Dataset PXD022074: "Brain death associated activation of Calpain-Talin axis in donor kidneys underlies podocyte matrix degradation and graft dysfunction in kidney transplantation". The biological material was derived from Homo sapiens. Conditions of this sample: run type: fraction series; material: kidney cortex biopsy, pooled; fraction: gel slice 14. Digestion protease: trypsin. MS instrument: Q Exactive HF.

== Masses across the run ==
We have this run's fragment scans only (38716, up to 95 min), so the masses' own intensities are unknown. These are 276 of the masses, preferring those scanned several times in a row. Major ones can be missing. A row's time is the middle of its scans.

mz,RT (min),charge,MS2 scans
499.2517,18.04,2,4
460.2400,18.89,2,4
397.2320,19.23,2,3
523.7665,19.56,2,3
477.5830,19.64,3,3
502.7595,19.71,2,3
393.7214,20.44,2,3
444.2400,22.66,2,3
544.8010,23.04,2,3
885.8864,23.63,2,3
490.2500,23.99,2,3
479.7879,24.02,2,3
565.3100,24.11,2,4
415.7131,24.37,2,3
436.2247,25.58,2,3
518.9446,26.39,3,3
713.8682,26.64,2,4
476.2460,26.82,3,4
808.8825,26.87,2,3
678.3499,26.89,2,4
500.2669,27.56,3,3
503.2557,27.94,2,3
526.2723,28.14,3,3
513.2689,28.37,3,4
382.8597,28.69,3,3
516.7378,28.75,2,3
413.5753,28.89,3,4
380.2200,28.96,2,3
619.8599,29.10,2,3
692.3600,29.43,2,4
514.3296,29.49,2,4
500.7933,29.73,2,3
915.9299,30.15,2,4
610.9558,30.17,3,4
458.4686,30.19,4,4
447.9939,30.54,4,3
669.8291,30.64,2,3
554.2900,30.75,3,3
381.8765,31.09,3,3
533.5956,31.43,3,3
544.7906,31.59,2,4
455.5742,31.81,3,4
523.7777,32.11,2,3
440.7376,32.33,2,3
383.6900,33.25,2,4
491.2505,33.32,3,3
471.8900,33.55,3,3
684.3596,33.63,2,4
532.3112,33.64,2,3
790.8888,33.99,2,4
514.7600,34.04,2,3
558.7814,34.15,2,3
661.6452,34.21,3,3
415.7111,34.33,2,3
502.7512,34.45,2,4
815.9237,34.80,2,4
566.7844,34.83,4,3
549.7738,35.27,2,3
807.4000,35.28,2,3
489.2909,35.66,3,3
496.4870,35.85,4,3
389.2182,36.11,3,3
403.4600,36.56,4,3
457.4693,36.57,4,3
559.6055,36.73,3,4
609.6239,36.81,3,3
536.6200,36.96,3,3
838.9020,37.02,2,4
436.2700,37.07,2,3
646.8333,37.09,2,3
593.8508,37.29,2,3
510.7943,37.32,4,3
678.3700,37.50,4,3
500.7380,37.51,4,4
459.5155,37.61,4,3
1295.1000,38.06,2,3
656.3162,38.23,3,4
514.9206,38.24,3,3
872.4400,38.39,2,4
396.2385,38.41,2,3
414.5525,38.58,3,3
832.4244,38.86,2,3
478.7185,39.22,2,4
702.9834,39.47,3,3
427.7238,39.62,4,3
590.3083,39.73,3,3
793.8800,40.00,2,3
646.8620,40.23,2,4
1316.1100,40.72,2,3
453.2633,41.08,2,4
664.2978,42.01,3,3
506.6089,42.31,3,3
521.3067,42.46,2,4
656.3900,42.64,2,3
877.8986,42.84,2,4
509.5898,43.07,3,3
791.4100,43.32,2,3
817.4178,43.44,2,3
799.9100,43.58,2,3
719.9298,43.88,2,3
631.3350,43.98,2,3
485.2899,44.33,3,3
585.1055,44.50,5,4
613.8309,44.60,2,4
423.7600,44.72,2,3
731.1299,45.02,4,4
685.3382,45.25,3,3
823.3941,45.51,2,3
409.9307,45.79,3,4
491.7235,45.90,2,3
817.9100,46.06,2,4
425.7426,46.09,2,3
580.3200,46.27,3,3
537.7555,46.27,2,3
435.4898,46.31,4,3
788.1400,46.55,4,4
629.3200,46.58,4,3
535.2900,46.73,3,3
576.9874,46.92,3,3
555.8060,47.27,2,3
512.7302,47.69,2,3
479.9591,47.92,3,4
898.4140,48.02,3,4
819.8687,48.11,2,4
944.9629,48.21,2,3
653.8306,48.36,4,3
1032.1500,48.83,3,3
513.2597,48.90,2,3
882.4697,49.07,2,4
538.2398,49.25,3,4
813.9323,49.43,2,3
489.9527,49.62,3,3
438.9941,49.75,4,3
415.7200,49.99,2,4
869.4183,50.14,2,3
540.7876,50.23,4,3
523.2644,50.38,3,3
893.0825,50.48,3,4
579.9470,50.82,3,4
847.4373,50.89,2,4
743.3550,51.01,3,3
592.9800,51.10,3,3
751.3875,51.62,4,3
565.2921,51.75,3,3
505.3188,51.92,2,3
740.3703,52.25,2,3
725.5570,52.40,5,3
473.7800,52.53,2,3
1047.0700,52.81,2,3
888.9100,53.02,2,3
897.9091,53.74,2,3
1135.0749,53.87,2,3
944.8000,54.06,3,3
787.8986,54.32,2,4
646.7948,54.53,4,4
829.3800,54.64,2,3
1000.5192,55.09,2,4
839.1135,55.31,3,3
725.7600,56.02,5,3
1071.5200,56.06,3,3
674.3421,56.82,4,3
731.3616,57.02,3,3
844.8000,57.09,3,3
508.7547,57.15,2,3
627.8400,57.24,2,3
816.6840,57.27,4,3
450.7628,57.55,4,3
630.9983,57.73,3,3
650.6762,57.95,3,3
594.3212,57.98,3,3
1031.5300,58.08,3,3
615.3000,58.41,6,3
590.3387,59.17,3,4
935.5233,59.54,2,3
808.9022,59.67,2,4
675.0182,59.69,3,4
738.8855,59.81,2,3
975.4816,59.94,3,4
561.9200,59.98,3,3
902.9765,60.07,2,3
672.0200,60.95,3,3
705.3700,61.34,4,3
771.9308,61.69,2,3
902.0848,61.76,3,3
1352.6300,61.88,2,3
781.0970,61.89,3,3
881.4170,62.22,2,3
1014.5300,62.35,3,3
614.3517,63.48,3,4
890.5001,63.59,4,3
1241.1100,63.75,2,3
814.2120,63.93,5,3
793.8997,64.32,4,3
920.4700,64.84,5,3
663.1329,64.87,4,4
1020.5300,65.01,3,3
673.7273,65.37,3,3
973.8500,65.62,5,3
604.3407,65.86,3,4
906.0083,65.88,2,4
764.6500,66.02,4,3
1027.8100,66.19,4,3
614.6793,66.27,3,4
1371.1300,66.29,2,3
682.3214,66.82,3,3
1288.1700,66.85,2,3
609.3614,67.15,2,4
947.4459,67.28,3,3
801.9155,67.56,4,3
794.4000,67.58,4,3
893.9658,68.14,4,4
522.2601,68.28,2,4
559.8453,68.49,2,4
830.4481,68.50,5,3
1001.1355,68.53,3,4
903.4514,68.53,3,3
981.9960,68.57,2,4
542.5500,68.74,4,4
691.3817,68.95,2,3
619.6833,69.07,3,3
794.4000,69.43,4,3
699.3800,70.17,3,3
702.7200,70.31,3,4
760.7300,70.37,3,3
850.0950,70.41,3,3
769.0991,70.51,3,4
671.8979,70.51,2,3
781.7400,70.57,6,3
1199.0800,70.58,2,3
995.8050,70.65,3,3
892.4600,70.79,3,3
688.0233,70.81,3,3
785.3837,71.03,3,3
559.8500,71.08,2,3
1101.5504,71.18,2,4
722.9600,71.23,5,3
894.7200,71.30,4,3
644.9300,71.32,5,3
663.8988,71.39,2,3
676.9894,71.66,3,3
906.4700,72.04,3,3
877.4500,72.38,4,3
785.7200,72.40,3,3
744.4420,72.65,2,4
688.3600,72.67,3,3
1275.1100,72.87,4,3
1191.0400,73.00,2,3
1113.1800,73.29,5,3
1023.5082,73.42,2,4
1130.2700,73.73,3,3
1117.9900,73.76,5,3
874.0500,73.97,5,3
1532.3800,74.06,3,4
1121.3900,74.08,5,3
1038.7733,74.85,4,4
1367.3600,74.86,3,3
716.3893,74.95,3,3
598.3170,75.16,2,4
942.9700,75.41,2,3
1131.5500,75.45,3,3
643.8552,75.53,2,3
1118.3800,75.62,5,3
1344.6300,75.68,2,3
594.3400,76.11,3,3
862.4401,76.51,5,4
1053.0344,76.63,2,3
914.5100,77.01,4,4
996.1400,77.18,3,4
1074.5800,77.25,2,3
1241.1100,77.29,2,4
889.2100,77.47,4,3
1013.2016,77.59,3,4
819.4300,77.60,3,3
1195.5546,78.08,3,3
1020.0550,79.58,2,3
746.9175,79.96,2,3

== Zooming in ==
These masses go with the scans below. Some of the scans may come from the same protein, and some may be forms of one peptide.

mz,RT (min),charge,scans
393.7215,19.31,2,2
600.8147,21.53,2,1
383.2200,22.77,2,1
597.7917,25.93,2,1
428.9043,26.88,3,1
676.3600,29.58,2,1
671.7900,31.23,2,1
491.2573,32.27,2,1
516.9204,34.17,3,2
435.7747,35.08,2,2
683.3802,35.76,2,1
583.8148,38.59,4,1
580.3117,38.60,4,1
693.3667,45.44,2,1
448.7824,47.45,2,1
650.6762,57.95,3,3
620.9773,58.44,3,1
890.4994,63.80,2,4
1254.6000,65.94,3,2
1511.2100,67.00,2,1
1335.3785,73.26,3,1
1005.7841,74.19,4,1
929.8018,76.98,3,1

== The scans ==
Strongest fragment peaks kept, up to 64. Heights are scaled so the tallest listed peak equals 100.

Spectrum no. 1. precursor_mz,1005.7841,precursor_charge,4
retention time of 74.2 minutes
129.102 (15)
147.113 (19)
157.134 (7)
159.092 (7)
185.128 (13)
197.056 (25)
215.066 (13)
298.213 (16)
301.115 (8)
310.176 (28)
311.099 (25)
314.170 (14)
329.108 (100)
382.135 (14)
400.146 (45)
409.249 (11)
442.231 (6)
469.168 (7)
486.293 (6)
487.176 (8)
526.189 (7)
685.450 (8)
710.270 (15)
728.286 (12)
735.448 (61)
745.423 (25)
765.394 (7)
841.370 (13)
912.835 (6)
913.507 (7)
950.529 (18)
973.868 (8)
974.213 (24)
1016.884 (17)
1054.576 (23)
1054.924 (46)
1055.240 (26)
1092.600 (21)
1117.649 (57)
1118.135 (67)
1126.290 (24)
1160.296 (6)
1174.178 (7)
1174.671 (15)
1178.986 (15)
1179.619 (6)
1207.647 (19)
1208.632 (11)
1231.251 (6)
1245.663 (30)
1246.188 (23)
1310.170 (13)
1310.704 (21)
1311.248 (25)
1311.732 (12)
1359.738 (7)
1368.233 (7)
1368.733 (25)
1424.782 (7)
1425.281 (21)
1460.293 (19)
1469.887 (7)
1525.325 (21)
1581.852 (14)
Fragment assignments: y1 +K at 147.113, y2 +Y at 310.176, y3 +V at 409.249, y12 at 1469.887, y12^2 at 735.448, y19^2 at 1117.649, y19^3 at 745.423, y20^2 +L at 1174.178, y23^2 +DC[Carbamidomethyl]I at 1368.233, y24^2 +L at 1424.782, y25^2 +A at 1460.293, y25^3 at 973.868, y26^3 +E at 1016.884, y27^3 +L at 1054.576, y32^3 at 1207.647, b2 +[Acetyl]-DG at 215.066, b3 +N at 329.108, b4 +A at 400.146, b5 +S at 487.176, y1-18 at 129.102, y23-17^2 at 1359.738, b2-18 at 197.056, b3-18 at 311.099, b4-18 at 382.135, b5-18 at 469.168, b6-18 at 526.189, b8-18 at 728.286, b9-18 at 841.370, a3 at 301.115, int. AL-28 at 157.134, int. AL at 185.128, int. LEA at 314.170, int. PTDK at 442.231, y20^2 iso1 at 1174.671, y24^2 iso1 at 1425.281
Candidate: [Acetyl]-DGNASGTTLLEALDC[Carbamidomethyl]ILPPTRPTDKPLRLPLQDVYK, 40%

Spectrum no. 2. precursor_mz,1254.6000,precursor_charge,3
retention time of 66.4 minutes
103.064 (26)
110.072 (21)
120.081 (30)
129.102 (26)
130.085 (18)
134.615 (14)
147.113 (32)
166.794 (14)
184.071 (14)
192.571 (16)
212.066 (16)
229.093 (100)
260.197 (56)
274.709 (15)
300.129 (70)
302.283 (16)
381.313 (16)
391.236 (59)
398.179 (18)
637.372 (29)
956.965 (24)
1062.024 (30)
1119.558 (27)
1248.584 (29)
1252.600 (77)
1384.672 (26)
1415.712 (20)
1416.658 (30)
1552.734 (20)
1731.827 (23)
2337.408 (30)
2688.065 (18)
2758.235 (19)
Fragment assignments: y1 +K at 147.113, y2 +L at 260.197, y3 +M at 391.236, y5 +FV at 637.372, y11 at 1252.600, y12 +Y at 1415.712, y13 +H at 1552.734, y17^2 at 956.965, y19^2 +PL at 1062.024, y20^2 +N[Deamidated] at 1119.558, y25^2 at 1384.672, y31^2 at 1731.827, b2 +NN at 229.093, b3 +A at 300.129, y1-18 at 129.102, y1-17 at 130.085, b2-17 at 212.066, prec-18^3 at 1248.584, Imm-H at 110.072, Imm-F at 120.081
Candidate: NNASTDYDLSDKSIN[Deamidated]PLGGFVHYGEVTNDFVMLK, 75%; or NNASTDYDLSDKSINPLGGFVHYGEVTNDFVMLK at M+1, 5%

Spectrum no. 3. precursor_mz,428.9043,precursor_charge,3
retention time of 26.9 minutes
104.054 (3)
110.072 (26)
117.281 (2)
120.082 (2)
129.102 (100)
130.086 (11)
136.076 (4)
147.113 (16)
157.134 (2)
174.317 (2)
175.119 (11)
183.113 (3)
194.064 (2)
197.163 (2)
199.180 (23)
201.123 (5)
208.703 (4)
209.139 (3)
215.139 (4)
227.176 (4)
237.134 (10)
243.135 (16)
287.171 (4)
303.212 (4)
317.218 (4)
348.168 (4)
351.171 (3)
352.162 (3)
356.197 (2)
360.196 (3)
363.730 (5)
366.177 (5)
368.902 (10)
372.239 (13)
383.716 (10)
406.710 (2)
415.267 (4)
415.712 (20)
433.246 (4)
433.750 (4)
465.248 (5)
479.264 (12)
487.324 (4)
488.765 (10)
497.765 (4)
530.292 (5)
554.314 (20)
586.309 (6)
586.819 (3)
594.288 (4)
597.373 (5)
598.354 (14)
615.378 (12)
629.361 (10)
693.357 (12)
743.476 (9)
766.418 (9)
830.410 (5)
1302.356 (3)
Fragment assignments: y1 +K at 147.113, y3 +GM[Oxidation] at 351.171, y4 +K at 479.264, y5 +D at 594.288, y6 +V at 693.357, y7 +H at 830.410, y7^2 at 415.712, y8^2 +V at 465.248, y10^2 +LE at 586.309, b2 +IL at 227.176, y1-18 at 129.102, y1-17 at 130.086, y3-64 at 287.171, y4-64 at 415.267, y5-64 at 530.292, y6-64 at 629.361, y7-64 at 766.418, y7-64^2 at 383.716, y7-18^2 at 406.710, y8-64^2 at 433.246, y10-64^2 at 554.314, a2 at 199.180, int. EVH-18 at 348.168, int. HVD at 352.162, int. EVH at 366.177, Imm-M at 104.054, Imm-H at 110.072, y8-64^2 iso1 at 433.750
Candidate: ILEVHVDKGM[Oxidation]K, 99%

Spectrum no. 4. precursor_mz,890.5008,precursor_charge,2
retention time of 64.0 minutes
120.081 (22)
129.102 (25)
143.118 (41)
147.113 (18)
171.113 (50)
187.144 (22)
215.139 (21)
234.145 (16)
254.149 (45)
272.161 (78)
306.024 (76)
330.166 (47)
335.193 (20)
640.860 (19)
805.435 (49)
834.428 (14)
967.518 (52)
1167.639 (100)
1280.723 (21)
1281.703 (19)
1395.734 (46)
Fragment assignments: y1 +K at 147.113, y2 +S at 234.145, y3 +T at 335.193, y7 at 967.518, y9 +SL at 1167.639, y10 +I at 1280.723, y10^2 at 640.860, y11 +D at 1395.734, y13^2 +TI at 805.435, b2 +GI at 171.113, b3 +T at 272.161, y1-18 at 129.102, b3-18 at 254.149, a2 at 143.118, int. IT-28 at 187.144, int. IT at 215.139, int. TID at 330.166, Imm-F at 120.081
Candidate: GITIDISLWK[Trimethyl]FETSK, 85%

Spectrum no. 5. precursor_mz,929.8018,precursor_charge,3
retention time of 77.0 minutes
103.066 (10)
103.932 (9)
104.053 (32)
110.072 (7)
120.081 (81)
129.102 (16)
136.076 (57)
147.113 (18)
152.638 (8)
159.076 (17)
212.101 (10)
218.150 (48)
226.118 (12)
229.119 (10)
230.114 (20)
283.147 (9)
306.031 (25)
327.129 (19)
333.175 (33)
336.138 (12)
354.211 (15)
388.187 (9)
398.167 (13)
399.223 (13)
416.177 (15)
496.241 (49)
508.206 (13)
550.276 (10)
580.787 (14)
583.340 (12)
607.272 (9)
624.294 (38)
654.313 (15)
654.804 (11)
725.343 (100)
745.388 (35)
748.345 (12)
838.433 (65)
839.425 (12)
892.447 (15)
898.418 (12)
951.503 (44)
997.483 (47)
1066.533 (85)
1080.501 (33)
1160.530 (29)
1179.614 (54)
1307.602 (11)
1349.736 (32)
Fragment assignments: y1 +K at 147.113, y2 +A at 218.150, y3 +D at 333.175, y4 +Y at 496.241, y5 +Q at 624.294, y6 +T at 725.343, y7 +L at 838.433, y8 +I at 951.503, y9 +D at 1066.533, y10 +I at 1179.614, y12 +GL at 1349.736, b2 +SA at 159.076, b5 +EGA at 416.177, b9 at 898.418, b10 +V at 997.483, b11^2 +Y at 580.787, b12 +F at 1307.602, b12^2 at 654.313, b14^2 +MG at 748.345, y1-18 at 129.102, y5-17 at 607.272, b4-18 at 327.129, b5-18 at 398.167, int. TQ-18 at 212.101, int. PQ at 226.118, int. EV at 229.119, int. TQ at 230.114, int. FMG at 336.138, int. PQK at 354.211, int. GLID at 399.223, int. PQKEVY at 745.388, Imm-M at 104.053, Imm-F at 120.081, Imm-Y at 136.076
Candidate: SAEGAPQKEVYFMGLIDILTQYDAK, 99%

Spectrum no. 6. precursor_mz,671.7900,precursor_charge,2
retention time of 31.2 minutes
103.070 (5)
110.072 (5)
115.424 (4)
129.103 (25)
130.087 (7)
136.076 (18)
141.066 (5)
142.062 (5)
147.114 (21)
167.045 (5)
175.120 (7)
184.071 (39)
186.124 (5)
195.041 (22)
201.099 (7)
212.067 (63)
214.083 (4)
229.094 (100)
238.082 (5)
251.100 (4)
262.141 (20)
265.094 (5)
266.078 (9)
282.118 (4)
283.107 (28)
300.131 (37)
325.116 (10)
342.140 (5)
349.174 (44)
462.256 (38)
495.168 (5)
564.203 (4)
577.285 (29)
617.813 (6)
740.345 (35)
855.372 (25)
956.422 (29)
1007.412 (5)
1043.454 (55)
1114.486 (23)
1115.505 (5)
Fragment assignments: y1 +K at 147.114, y2 +D at 262.141, y3 +S at 349.174, y4 +L at 462.256, y5 +D at 577.285, y6 +Y at 740.345, y7 +D at 855.372, y8 +T at 956.422, y9 +S at 1043.454, y10 +A at 1114.486, b2 +NN at 229.094, b3 +A at 300.131, y1-18 at 129.103, y1-17 at 130.087, b2-17 at 212.067, b3-18 at 282.118, b3-17 at 283.107, a2 at 201.099, Imm-Y at 136.076
Candidate: NNASTDYDLSDK, 99%

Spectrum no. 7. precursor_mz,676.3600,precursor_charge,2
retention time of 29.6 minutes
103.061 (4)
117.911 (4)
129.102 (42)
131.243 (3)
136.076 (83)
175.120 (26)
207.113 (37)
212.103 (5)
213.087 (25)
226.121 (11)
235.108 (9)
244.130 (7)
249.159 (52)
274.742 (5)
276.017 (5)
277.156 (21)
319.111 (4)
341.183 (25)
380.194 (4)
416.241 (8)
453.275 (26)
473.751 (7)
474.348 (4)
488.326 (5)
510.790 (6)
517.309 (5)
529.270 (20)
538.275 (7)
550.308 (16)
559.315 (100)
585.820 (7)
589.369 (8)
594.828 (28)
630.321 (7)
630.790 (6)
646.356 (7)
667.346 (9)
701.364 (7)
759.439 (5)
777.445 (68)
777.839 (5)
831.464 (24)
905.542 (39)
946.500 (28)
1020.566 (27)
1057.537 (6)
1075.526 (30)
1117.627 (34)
Fragment assignments: y1 +R at 175.120, y4 +VLT at 488.326, y5 +T at 589.369, y7 +TS at 777.445, y8 +K at 905.542, y8^2 at 453.275, y9 +D at 1020.566, y9^2 at 510.790, y10 +P at 1117.627, y10^2 at 559.315, y11^2 +A at 594.828, b2 +YA at 235.108, y7-18 at 759.439, y10-18^2 at 550.308, y11-18^2 at 585.820, a2 at 207.113, int. PD at 213.087, int. DK at 244.130, int. PDK at 341.183, Imm-Y at 136.076
Candidate: YAPDKTSTVLTR, 90%

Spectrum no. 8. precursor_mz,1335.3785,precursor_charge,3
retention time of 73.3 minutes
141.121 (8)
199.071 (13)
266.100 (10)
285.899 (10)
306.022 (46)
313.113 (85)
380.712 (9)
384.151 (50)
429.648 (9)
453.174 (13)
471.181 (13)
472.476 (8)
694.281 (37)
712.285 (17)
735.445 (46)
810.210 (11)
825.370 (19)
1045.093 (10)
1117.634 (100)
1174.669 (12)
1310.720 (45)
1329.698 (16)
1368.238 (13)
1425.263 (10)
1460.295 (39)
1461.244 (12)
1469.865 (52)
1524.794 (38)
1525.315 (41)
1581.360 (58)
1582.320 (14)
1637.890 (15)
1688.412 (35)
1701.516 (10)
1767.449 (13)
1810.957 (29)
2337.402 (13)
Fragment assignments: y12 at 1469.865, y12^2 at 735.445, y19^2 at 1117.634, y22^2 +C[Carbamidomethyl]IL at 1310.720, y23^2 +D at 1368.238, y25^2 +AL at 1460.295, y26^2 +E at 1524.794, y27^2 +L at 1581.360, y28^2 +L at 1637.890, y29^2 +T at 1688.412, y31^2 +GT at 1767.449, y32^2 +S at 1810.957, b2 +[Delta:H(2)C(2)]-DG at 199.071, b3 +N at 313.113, b4 +A at 384.151, b5 +S at 471.181, b5-18 at 453.174, b8-18 at 712.285, b9-18 at 825.370, prec-17^3 at 1329.698
Candidate: [Delta:H(2)C(2)]-DGNASGTTLLEALDC[Carbamidomethyl]ILPPTRPTDKPLRLPLQDVYK, 40%

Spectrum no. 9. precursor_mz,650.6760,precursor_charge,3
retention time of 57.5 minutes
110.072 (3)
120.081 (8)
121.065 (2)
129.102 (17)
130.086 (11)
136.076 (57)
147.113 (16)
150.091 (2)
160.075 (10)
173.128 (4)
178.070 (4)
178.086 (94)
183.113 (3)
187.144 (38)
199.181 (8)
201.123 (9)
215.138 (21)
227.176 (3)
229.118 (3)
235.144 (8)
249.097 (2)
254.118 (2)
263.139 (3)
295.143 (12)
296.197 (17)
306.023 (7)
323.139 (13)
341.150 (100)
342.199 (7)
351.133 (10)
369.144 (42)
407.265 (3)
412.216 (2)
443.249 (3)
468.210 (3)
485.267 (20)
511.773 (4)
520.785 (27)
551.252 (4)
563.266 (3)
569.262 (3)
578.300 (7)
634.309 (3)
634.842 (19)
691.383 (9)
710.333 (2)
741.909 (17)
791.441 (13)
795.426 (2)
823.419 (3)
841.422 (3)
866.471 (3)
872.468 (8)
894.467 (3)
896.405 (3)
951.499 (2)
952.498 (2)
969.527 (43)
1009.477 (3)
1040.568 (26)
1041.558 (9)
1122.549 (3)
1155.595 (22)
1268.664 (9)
Fragment assignments: y1 +K at 147.113, y3 +FI at 407.265, y7 at 872.468, y8 +P at 969.527, y8^2 at 485.267, y9 +A at 1040.568, y9^2 at 520.785, y10 +D at 1155.595, y10^2 at 578.300, y11 +I at 1268.664, y11^2 at 634.842, y12^2 +I at 691.383, y13^2 +T at 741.909, y14^2 +V at 791.441, b2 +[Acetyl]-YY at 369.144, b3 +V at 468.210, b4 +T at 569.262, b6 +II at 795.426, y1-18 at 129.102, y1-17 at 130.086, y8-17 at 952.498, y9-18^2 at 511.773, b2-18 at 351.133, b4-18 at 551.252, a1 at 178.086, a2 at 341.150, int. VT-28 at 173.128, int. VT-18 at 183.113, int. TI-28 at 187.144, int. II-28 at 199.181, int. VT at 201.123, int. TI at 215.138, int. II at 227.176, int. ID at 229.118, int. YV-28 at 235.144, int. YV at 263.139, int. TIID at 443.249, int. PGHRD at 563.266, int. PGHRDF at 710.333, Imm-H at 110.072, Imm-F at 120.081, Imm-Y at 136.076
Candidate: [Acetyl]-YYVTIIDAPGHRDFIK, 80%

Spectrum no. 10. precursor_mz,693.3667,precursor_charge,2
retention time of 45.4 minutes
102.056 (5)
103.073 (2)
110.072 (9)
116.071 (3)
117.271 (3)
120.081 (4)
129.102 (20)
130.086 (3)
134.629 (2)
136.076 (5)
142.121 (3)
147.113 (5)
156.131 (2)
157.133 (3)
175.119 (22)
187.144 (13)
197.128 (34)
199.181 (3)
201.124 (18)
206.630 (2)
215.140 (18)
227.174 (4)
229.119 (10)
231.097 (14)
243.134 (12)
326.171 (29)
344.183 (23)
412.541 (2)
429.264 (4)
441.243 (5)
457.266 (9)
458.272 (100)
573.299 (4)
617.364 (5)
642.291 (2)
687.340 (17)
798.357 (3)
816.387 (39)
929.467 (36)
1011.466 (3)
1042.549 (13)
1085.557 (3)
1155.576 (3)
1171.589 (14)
Fragment assignments: y1 +R at 175.119, y4 +PSV at 458.272, y5 +D at 573.299, y6 +N at 687.340, y7 +E at 816.387, y8 +L at 929.467, y9 +L at 1042.549, y10 +E at 1171.589, b2 +LT at 215.140, b3 +E at 344.183, b4 +L at 457.266, y4-17 at 441.243, b2-18 at 197.128, b3-18 at 326.171, a2 at 187.144, int. LL-28 at 199.181, int. LL at 227.174, int. TE at 231.097, int. EL at 243.134, Imm-E at 102.056
Candidate: LTELLENDPSVR, 99%

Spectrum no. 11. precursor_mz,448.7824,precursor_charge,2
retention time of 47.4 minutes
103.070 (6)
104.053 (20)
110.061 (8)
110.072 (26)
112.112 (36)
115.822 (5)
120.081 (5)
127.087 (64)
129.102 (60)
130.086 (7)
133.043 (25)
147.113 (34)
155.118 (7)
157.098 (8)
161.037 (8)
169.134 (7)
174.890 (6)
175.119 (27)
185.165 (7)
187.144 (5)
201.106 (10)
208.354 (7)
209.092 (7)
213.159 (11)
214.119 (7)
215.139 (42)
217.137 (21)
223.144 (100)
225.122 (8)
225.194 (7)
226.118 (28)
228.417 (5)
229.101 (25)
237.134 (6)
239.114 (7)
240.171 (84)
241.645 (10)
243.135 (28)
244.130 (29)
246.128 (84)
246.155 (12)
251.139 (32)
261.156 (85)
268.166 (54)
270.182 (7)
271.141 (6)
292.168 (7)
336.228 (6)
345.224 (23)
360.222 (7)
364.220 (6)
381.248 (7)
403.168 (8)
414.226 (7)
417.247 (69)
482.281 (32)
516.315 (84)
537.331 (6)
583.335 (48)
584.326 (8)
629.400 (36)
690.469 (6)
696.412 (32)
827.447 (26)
Fragment assignments: y1 +K at 147.113, y2 +N at 261.156, y3 +V at 360.222, y4 +G at 417.247, y5 +V at 516.315, y6 +I at 629.400, b2 +[Delta:H(2)C(2)]-QL at 268.166, b3 +I at 381.248, b5 +VG at 537.331, y1-18 at 129.102, y1-17 at 130.086, y2-17 at 244.130, b2-17 at 251.139, b3-17 at 364.220, a1 at 127.087, a2 at 240.171, int. IVG at 270.182, int. GVN at 271.141
Candidate: [Delta:H(2)C(2)]-QLIVGVNK, 85%

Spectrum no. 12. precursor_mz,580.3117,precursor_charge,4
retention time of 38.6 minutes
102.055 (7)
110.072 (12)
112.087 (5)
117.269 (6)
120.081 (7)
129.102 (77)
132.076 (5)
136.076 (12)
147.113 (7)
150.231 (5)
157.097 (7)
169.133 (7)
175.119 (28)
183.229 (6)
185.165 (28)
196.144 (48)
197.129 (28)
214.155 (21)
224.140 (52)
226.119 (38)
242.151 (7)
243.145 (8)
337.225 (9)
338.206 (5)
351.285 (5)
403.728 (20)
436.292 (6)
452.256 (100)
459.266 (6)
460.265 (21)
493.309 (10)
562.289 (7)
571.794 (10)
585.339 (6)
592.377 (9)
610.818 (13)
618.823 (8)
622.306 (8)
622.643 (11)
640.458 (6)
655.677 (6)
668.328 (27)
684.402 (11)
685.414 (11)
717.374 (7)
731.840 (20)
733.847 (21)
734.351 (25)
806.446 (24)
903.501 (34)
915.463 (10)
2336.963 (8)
Fragment assignments: y1 +R at 175.119, y6 at 806.446, y6^2 at 403.728, y7 +P at 903.501, y7^2 at 452.256, y10^2 +STE at 610.818, y11^2 +D at 668.328, y12^2 +M at 733.847, y16^3 at 622.306, b2 +QL at 242.151, b2-18 at 224.140, b3-18 at 337.225, b3-17 at 338.206, b4-18 at 436.292, b5-18 at 493.309, b6-18 at 592.377, a2 at 214.155, int. VG-28 at 129.102, int. VG at 157.097, int. NK at 243.145, Imm-E at 102.055, Imm-R-17 at 112.087, Imm-Y at 136.076, y16^3 iso1 at 622.643, y12^2 iso1 at 734.351
Candidate: QLIVGVNKMDSTEPPYSQK[Dimethyl]R, 35%

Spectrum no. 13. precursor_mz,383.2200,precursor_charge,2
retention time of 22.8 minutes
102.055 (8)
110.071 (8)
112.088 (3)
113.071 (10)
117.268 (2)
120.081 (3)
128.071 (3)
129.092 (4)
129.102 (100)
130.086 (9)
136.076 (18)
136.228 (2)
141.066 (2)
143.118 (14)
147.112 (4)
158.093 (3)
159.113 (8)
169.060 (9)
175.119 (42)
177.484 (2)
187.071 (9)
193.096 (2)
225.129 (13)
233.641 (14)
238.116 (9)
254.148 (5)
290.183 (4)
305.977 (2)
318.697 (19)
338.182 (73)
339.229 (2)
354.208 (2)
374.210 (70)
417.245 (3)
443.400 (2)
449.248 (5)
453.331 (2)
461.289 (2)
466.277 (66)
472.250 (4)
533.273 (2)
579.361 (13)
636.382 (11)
Fragment assignments: -
Candidate: no reliable match

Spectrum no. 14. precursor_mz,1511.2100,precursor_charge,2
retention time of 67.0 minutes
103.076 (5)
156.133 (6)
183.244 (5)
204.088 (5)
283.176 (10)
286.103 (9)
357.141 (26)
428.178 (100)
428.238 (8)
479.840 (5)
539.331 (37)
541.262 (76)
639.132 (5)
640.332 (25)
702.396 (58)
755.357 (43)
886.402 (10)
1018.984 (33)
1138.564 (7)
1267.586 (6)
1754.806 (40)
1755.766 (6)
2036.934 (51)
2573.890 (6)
Fragment assignments: y5 at 539.331, y6 +Y at 702.396, y10 at 1138.564, y11 +E at 1267.586, y18 at 2036.934, y18^2 at 1018.984, b3 +[Delta:H(2)C(2)]-SGD at 286.103, b4 +A at 357.141, b5 +A at 428.178, b6 +I at 541.262, b7 +V at 640.332, b8 +D at 755.357, b9 +M at 886.402, b17 at 1754.806, int. PGK at 283.176
Candidate: [Delta:H(2)C(2)]-SGDAAIVDMVPGKPMC[Carbamidomethyl]VESFSDYPPLGR, 40%

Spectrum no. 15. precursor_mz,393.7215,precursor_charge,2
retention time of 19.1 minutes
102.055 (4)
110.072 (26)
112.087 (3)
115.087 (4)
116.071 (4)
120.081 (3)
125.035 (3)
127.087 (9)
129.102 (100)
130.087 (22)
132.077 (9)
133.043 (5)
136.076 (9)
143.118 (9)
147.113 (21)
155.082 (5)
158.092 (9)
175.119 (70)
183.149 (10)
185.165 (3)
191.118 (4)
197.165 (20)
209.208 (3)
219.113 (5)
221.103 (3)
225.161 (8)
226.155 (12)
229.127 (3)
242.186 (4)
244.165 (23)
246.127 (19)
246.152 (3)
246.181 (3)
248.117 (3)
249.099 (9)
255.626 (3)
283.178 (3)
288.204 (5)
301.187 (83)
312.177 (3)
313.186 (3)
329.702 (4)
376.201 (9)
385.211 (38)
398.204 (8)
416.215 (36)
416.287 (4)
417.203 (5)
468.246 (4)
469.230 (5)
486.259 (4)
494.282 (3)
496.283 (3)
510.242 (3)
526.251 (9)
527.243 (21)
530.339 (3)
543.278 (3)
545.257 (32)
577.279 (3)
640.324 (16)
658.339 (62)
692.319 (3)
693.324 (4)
Fragment assignments: y1 +K at 147.113, y2 +P at 244.165, y3 +G at 301.187, y4 +D at 416.215, y5 +E at 545.257, y6 +L at 658.339, b2 +KL at 242.186, b4 +ED at 486.259, b5 +G at 543.278, b6 +P at 640.324, y1-18 at 129.102, y1-17 at 130.087, y2-18 at 226.155, y3-18 at 283.178, y4-18 at 398.204, y5-18 at 527.243, b2-17 at 225.161, b4-18 at 468.246, b4-17 at 469.230, b5-17 at 526.251, prec-17^2 at 385.211, int. GP-28 at 127.087, int. GP at 155.082, Imm-E at 102.055
Candidate: KLEDGPK, 99%

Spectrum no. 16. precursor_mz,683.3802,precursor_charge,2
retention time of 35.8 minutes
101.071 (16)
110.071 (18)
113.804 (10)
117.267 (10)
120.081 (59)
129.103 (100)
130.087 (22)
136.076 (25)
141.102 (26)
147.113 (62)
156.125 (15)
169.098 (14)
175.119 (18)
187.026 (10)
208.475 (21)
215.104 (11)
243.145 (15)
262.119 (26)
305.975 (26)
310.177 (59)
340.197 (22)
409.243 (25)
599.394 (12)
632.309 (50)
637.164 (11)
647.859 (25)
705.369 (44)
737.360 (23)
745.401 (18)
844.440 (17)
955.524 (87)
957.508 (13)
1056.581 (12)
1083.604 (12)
Fragment assignments: y1 +K at 147.113, y2 +Y at 310.177, y3 +V at 409.243, y8 at 955.524, y9 +K at 1083.604, y11^2 +PN at 647.859, b2 +AP at 169.098, b8 at 844.440, b9 +I at 957.508, b10 +V at 1056.581, y1-18 at 129.103, y1-17 at 130.087, a2 at 141.102, int. NK at 243.145, int. PNK at 340.197, Imm-Q at 101.071, Imm-F at 120.081, Imm-Y at 136.076
Candidate: APNKGTFQIVYK, 99%

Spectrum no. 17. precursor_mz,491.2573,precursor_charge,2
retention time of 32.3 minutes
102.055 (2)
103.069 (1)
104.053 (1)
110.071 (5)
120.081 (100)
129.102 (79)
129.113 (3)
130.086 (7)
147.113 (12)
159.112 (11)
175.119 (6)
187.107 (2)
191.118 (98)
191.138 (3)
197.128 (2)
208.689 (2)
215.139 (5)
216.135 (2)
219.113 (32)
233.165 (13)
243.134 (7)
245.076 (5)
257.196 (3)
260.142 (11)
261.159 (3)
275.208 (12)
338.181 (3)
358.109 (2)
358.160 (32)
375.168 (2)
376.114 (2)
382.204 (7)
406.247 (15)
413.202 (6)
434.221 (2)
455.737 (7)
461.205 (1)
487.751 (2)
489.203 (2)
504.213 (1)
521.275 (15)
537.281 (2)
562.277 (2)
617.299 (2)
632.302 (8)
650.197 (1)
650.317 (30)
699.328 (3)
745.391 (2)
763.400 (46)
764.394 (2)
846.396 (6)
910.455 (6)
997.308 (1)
Fragment assignments: y1 +K at 147.113, y2 +K at 275.208, y3 +M at 406.247, y4 +D at 521.275, y5 +E at 650.317, y6 +L at 763.400, y6^2 at 382.204, y7^2 +F at 455.737, b2 +AF at 219.113, y1-18 at 129.102, y1-17 at 130.086, y2-18 at 257.196, y5-18 at 632.302, y6-18 at 745.391, a2 at 191.118, int. LE-28 at 215.139, int. FL-28 at 233.165, int. LE at 243.134, int. ED at 245.076, int. MK at 260.142, int. FL at 261.159, int. EDM-18 at 358.109, int. LED at 358.160, int. DMK at 375.168, int. EDM at 376.114, int. LEDM at 489.203, int. EDMK at 504.213, Imm-E at 102.055, Imm-M at 104.053, Imm-F at 120.081
Candidate: AFLEDMKK, 99%

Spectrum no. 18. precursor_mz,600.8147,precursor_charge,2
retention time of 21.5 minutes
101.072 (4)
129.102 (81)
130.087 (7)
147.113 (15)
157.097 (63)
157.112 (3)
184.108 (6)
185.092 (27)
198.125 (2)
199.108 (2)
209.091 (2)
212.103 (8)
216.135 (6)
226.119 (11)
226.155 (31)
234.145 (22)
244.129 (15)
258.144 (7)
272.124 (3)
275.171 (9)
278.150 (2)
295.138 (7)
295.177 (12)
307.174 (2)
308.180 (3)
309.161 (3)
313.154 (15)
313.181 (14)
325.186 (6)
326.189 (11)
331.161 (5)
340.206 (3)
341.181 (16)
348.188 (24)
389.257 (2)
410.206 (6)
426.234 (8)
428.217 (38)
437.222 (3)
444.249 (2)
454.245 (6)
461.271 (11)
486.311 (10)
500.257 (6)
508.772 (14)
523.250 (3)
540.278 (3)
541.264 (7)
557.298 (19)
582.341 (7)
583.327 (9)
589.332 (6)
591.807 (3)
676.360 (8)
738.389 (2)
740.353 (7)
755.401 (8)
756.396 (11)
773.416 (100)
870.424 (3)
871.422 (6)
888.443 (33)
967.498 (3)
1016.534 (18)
Fragment assignments: y1 +K at 147.113, y2 +S at 234.145, y3 +N at 348.188, y4 +L at 461.271, y5 +Q at 589.332, y6 +S at 676.360, y7 +P at 773.416, y8 +D at 888.443, y9 +K at 1016.534, y9^2 at 508.772, y10^2 +P at 557.298, b2 +SP at 185.092, b4 +KD at 428.217, b7 +PSQ at 740.353, b9 +LN at 967.498, y1-18 at 129.102, y1-17 at 130.087, y2-18 at 216.135, y3-17 at 331.161, y4-17 at 444.249, y7-18 at 755.401, y7-17 at 756.396, y8-18 at 870.424, y8-17 at 871.422, y9-17^2 at 500.257, b3-18 at 295.177, b4-18 at 410.206, a2 at 157.097, prec-18^2 at 591.807, int. PK at 226.155, int. KD at 244.129, int. PKD at 341.181, int. PSQL at 426.234, int. PSQLN at 540.278, Imm-Q at 101.072
Candidate: SPKDPSQLNSK, 99%

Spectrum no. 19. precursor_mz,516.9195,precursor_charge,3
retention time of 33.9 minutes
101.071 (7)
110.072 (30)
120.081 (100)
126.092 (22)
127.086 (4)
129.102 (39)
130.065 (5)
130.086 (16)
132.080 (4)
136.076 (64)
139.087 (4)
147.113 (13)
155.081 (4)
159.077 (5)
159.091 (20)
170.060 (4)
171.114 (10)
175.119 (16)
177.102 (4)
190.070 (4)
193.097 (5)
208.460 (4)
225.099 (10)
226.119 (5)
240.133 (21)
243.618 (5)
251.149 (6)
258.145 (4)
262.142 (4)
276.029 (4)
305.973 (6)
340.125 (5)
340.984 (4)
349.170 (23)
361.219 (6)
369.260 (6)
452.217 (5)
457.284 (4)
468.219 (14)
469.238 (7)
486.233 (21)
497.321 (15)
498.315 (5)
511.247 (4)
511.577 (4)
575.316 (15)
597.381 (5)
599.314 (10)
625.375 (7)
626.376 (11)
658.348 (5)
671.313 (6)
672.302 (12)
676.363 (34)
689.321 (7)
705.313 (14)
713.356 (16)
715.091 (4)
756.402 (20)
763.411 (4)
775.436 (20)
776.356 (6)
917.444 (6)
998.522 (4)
Fragment assignments: y1 +K at 147.113, y2 +D at 262.142, y3 +S at 349.170, y4 +H at 486.233, y4^2 at 243.618, y5 +L at 599.314, y6 +N at 713.356, y8 +GF at 917.444, b5 at 469.238, b7 +YG at 689.321, y1-18 at 129.102, y1-17 at 130.086, y4-18 at 468.219, b5-17 at 452.217, b5-18^2 at 226.119, b7-18 at 671.313, b7-17 at 672.302, prec-17^3 at 511.247, int. GP-28 at 127.086, int. GP at 155.081, int. HS at 225.099, int. LH at 251.149, int. HSD at 340.125, Imm-H at 110.072, Imm-F at 120.081, Imm-Y at 136.076, prec-17^3 iso1 at 511.577
Candidate: KGPQ[Deamidated]GYGFNLHSDK, 90%

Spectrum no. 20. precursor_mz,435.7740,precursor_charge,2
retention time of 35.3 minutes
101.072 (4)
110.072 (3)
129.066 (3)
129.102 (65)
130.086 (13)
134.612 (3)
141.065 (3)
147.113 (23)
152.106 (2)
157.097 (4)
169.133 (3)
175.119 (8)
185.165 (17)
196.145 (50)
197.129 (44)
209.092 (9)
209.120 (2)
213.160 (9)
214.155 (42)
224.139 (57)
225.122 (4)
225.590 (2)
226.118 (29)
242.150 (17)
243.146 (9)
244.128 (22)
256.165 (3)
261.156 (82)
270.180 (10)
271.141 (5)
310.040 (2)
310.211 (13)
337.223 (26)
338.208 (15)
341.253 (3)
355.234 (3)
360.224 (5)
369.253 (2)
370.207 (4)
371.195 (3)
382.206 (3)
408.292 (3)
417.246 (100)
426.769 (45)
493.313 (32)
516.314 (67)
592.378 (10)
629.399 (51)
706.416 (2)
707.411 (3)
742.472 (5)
Against scan 11, the neutral mass is about 26.02 Da lighter. Shared peaks include scan 11's y1, y2, y3, y4, y5 and y6. Moved by the same mass: that scan's b2 to 242.150, b3 to 355.234.
Fragment assignments: y1 +K at 147.113, y2 +N at 261.156, y3 +V at 360.224, y4 +G at 417.246, y5 +V at 516.314, y6 +I at 629.399, b2 +QL at 242.150, b3 +I at 355.234, y1-18 at 129.102, y1-17 at 130.086, y2-18 at 243.146, y2-17 at 244.128, b2-18 at 224.139, b2-17 at 225.122, b3-18 at 337.223, b3-17 at 338.208, b5-18 at 493.313, b6-18 at 592.378, b7-17 at 707.411, a1 at 101.072, a2 at 214.155, prec-18^2 at 426.769, int. VG at 157.097, int. IV-28 at 185.165, int. IV at 213.160, int. VGV at 256.165, int. IVG at 270.180, int. GVN at 271.141, int. VGVN at 370.207
Candidate: QLIVGVNK, 99%

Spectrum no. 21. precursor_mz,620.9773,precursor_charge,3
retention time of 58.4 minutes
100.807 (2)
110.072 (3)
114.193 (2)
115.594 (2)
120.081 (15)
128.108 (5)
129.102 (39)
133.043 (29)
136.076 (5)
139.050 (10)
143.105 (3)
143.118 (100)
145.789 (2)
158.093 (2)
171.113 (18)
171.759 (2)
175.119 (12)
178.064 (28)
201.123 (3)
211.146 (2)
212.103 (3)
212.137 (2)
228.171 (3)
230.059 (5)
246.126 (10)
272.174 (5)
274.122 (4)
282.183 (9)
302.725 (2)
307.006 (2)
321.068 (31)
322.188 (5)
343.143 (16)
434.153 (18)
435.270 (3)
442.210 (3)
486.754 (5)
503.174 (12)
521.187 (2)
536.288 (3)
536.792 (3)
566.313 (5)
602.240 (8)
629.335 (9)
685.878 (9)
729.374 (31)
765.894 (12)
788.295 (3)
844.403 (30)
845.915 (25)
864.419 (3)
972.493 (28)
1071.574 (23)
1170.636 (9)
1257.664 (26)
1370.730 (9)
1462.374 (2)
Fragment assignments: y1 +R at 175.119, y2 +F at 322.188, y3 +L at 435.270, y4 +M at 566.313, y5 +Y at 729.374, y6 +D at 844.403, y7 +K at 972.493, y7^2 at 486.754, y8 +V at 1071.574, y8^2 at 536.288, y9 +V at 1170.636, y10 +S at 1257.664, y10^2 at 629.335, y11 +L at 1370.730, y11^2 at 685.878, y12^2 +C[Carbamidomethyl] at 765.894, y13^2 +C[Carbamidomethyl] at 845.915, b2 +AV at 171.113, y1-17 at 158.093, a2 at 143.118, int. LS at 201.123, int. VK at 228.171, int. C[Carbamidomethyl]L-28 at 246.126, int. C[Carbamidomethyl]L at 274.122, int. C[Carbamidomethyl]C[Carbamidomethyl] at 321.068, int. C[Carbamidomethyl]C[Carbamidomethyl]L at 434.153, int. C[Carbamidomethyl]C[Carbamidomethyl]LS at 521.187, Imm-F at 120.081, Imm-C(cam) at 133.043, Imm-Y at 136.076, y8^2 iso1 at 536.792
Candidate: AVC[Carbamidomethyl]C[Carbamidomethyl]LSVVKDYMLFR, 99%

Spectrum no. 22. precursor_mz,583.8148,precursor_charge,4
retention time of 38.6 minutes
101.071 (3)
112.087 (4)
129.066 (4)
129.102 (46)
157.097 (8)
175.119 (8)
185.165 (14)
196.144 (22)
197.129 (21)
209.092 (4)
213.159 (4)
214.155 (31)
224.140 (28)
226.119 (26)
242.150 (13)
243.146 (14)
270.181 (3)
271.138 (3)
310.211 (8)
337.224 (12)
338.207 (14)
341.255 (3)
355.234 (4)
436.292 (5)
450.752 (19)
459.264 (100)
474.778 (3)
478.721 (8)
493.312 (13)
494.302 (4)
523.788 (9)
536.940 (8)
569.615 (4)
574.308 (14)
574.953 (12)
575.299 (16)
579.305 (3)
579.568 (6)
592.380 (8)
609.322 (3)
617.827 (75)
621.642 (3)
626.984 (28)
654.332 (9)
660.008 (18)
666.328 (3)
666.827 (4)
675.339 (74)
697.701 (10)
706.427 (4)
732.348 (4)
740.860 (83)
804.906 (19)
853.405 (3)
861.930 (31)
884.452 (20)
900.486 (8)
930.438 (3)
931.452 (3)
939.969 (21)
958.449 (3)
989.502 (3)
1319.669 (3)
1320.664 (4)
Fragment assignments: y1 +R at 175.119, y7^2 at 459.264, y8^2 +E at 523.788, y9^2 +T at 574.308, y10^2 +S at 617.827, y11^2 +D at 675.339, y12^2 +M at 740.860, y13^2 +K at 804.906, y13^3 at 536.940, y14^2 +N at 861.930, y14^3 at 574.953, y16^2 +GV at 939.969, y16^3 at 626.984, y17^2 +V at 989.502, y17^3 at 660.008, y18^3 +I at 697.701, b2 +QL at 242.150, b3 +I at 355.234, y7-17 at 900.486, y7-17^2 at 450.752, y11-18^2 at 666.328, y11-17^2 at 666.827, y12-17^2 at 732.348, y14-17^2 at 853.405, y16-17^2 at 931.452, b2-18 at 224.140, b3-18 at 337.224, b3-17 at 338.207, b4-18 at 436.292, b5-18 at 493.312, b5-17 at 494.302, b6-18 at 592.380, b7-18 at 706.427, a1 at 101.071, a2 at 214.155, prec-18^4 at 579.305, int. VG-28 at 129.102, int. VG at 157.097, int. IV-28 at 185.165, int. IV at 213.159, int. NK at 243.146, int. IVG at 270.181, int. GVN at 271.138, Imm-R-17 at 112.087
Candidate: QLIVGVNKMDSTEPPYSQK[Trimethyl]R, 80%

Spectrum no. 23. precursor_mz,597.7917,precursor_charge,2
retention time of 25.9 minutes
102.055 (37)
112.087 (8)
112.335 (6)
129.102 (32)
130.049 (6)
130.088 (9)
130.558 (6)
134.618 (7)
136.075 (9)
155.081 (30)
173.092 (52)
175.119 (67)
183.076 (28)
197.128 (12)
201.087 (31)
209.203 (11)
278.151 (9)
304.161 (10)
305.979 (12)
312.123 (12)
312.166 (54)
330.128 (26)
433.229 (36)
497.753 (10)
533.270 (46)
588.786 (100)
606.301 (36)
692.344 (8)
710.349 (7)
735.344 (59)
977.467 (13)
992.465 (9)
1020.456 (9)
Fragment assignments: y1 +R at 175.119, y2 +E at 304.161, y4^2 +YR at 312.166, y6^2 +IE at 433.229, y7^2 +E at 497.753, y8^2 +A at 533.270, b2 +EA at 201.087, b3 +E at 330.128, b8 at 1020.456, y4-17 at 606.301, y5-17 at 735.344, y7-17 at 977.467, b2-18 at 183.076, b3-18 at 312.123, a1 at 102.055, a2 at 173.092, a8 at 992.465, prec-18^2 at 588.786, Imm-R-17 at 112.087, Imm-Y at 136.075
Candidate: EAEIEYRER, 90%

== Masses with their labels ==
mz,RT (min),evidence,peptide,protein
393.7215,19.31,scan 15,KLEDGPK,EEF1A1 (or a close relative)
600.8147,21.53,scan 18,SPKDPSQLNSK,THUMPD1
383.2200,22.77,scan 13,unknown,-
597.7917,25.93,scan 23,EAEIEYRER,SLC30A9
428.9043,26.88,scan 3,ILEVHVDKGM[Oxidation]K,DNAJA2
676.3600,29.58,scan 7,YAPDKTSTVLTR,PDLIM7
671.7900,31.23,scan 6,NNASTDYDLSDK,RPL3
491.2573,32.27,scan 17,AFLEDMKK,THUMPD1
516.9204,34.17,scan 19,KGPQ[Deamidated]GYGFNLHSDK,NHERF2
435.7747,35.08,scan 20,QLIVGVNK,EEF1A1 (or a close relative)
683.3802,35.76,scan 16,APNKGTFQIVYK,THUMPD1
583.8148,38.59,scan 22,QLIVGVNKMDSTEPPYSQK[Trimethyl]R (uncertain),"EEF1A1 (or a close relative), if the peptide is right"
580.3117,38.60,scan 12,QLIVGVNKMDSTEPPYSQK[Dimethyl]R (only a guess),"EEF1A1 (or a close relative), if the peptide is right"
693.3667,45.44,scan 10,LTELLENDPSVR,SLC30A9
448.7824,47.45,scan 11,[Delta:H(2)C(2)]-QLIVGVNK,EEF1A1 (or a close relative)
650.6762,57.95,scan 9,[Acetyl]-YYVTIIDAPGHRDFIK (uncertain),"EEF1A1 (or a close relative), if the peptide is right"
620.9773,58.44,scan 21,AVC[Carbamidomethyl]C[Carbamidomethyl]LSVVKDYMLFR,THUMPD1
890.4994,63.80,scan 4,GITIDISLWK[Trimethyl]FETSK,EEF1A1 (or a close relative)
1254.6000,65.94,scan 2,NNASTDYDLSDKSIN[Deamidated]PLGGFVHYGEVTNDFVMLK (uncertain),RPL3
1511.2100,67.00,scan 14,[Delta:H(2)C(2)]-SGDAAIVDMVPGKPMC[Carbamidomethyl]VESFSDYPPLGR (only a guess),"EEF1A1 (or a close relative), if the peptide is right"
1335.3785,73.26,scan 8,[Delta:H(2)C(2)]-DGNASGTTLLEALDC[Carbamidomethyl]ILPPTRPTDKPLRLPLQDVYK (only a guess),"EEF1A1 (or a close relative), if the peptide is right"
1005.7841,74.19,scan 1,[Acetyl]-DGNASGTTLLEALDC[Carbamidomethyl]ILPPTRPTDKPLRLPLQDVYK (only a guess),"EEF1A1 (or a close relative), if the peptide is right"
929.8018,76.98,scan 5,SAEGAPQKEVYFMGLIDILTQYDAK,PIP4K2C

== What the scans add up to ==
- Scans 2 and 6: 2 peptides of Large ribosomal subunit protein uL3 (RPL3, P39023). These scans cover residues 301-334 of its 403 residues.
- Scans 4, 11, 15 and 20: 3 peptides of Elongation factor 1-alpha 1 (EEF1A1, P68104). These scans cover residues 70-84, 147-154 and 386-392 of its 462 residues. Each could also come from a close relative. Scans 1, 8, 9, 12, 14 and 22 may belong here too.
- Scans 10 and 23: 2 peptides of Proton-coupled zinc antiporter SLC30A9, mitochondrial (SLC30A9, Q6PML9). These scans cover residues 196-204 and 462-473 of its 568 residues.
- Scans 16, 17, 18 and 21: 4 peptides of THUMP domain-containing protein 1 (THUMPD1, Q9NXG2). These scans cover residues 171-178, 190-201, 246-260 and 270-280 of its 353 residues.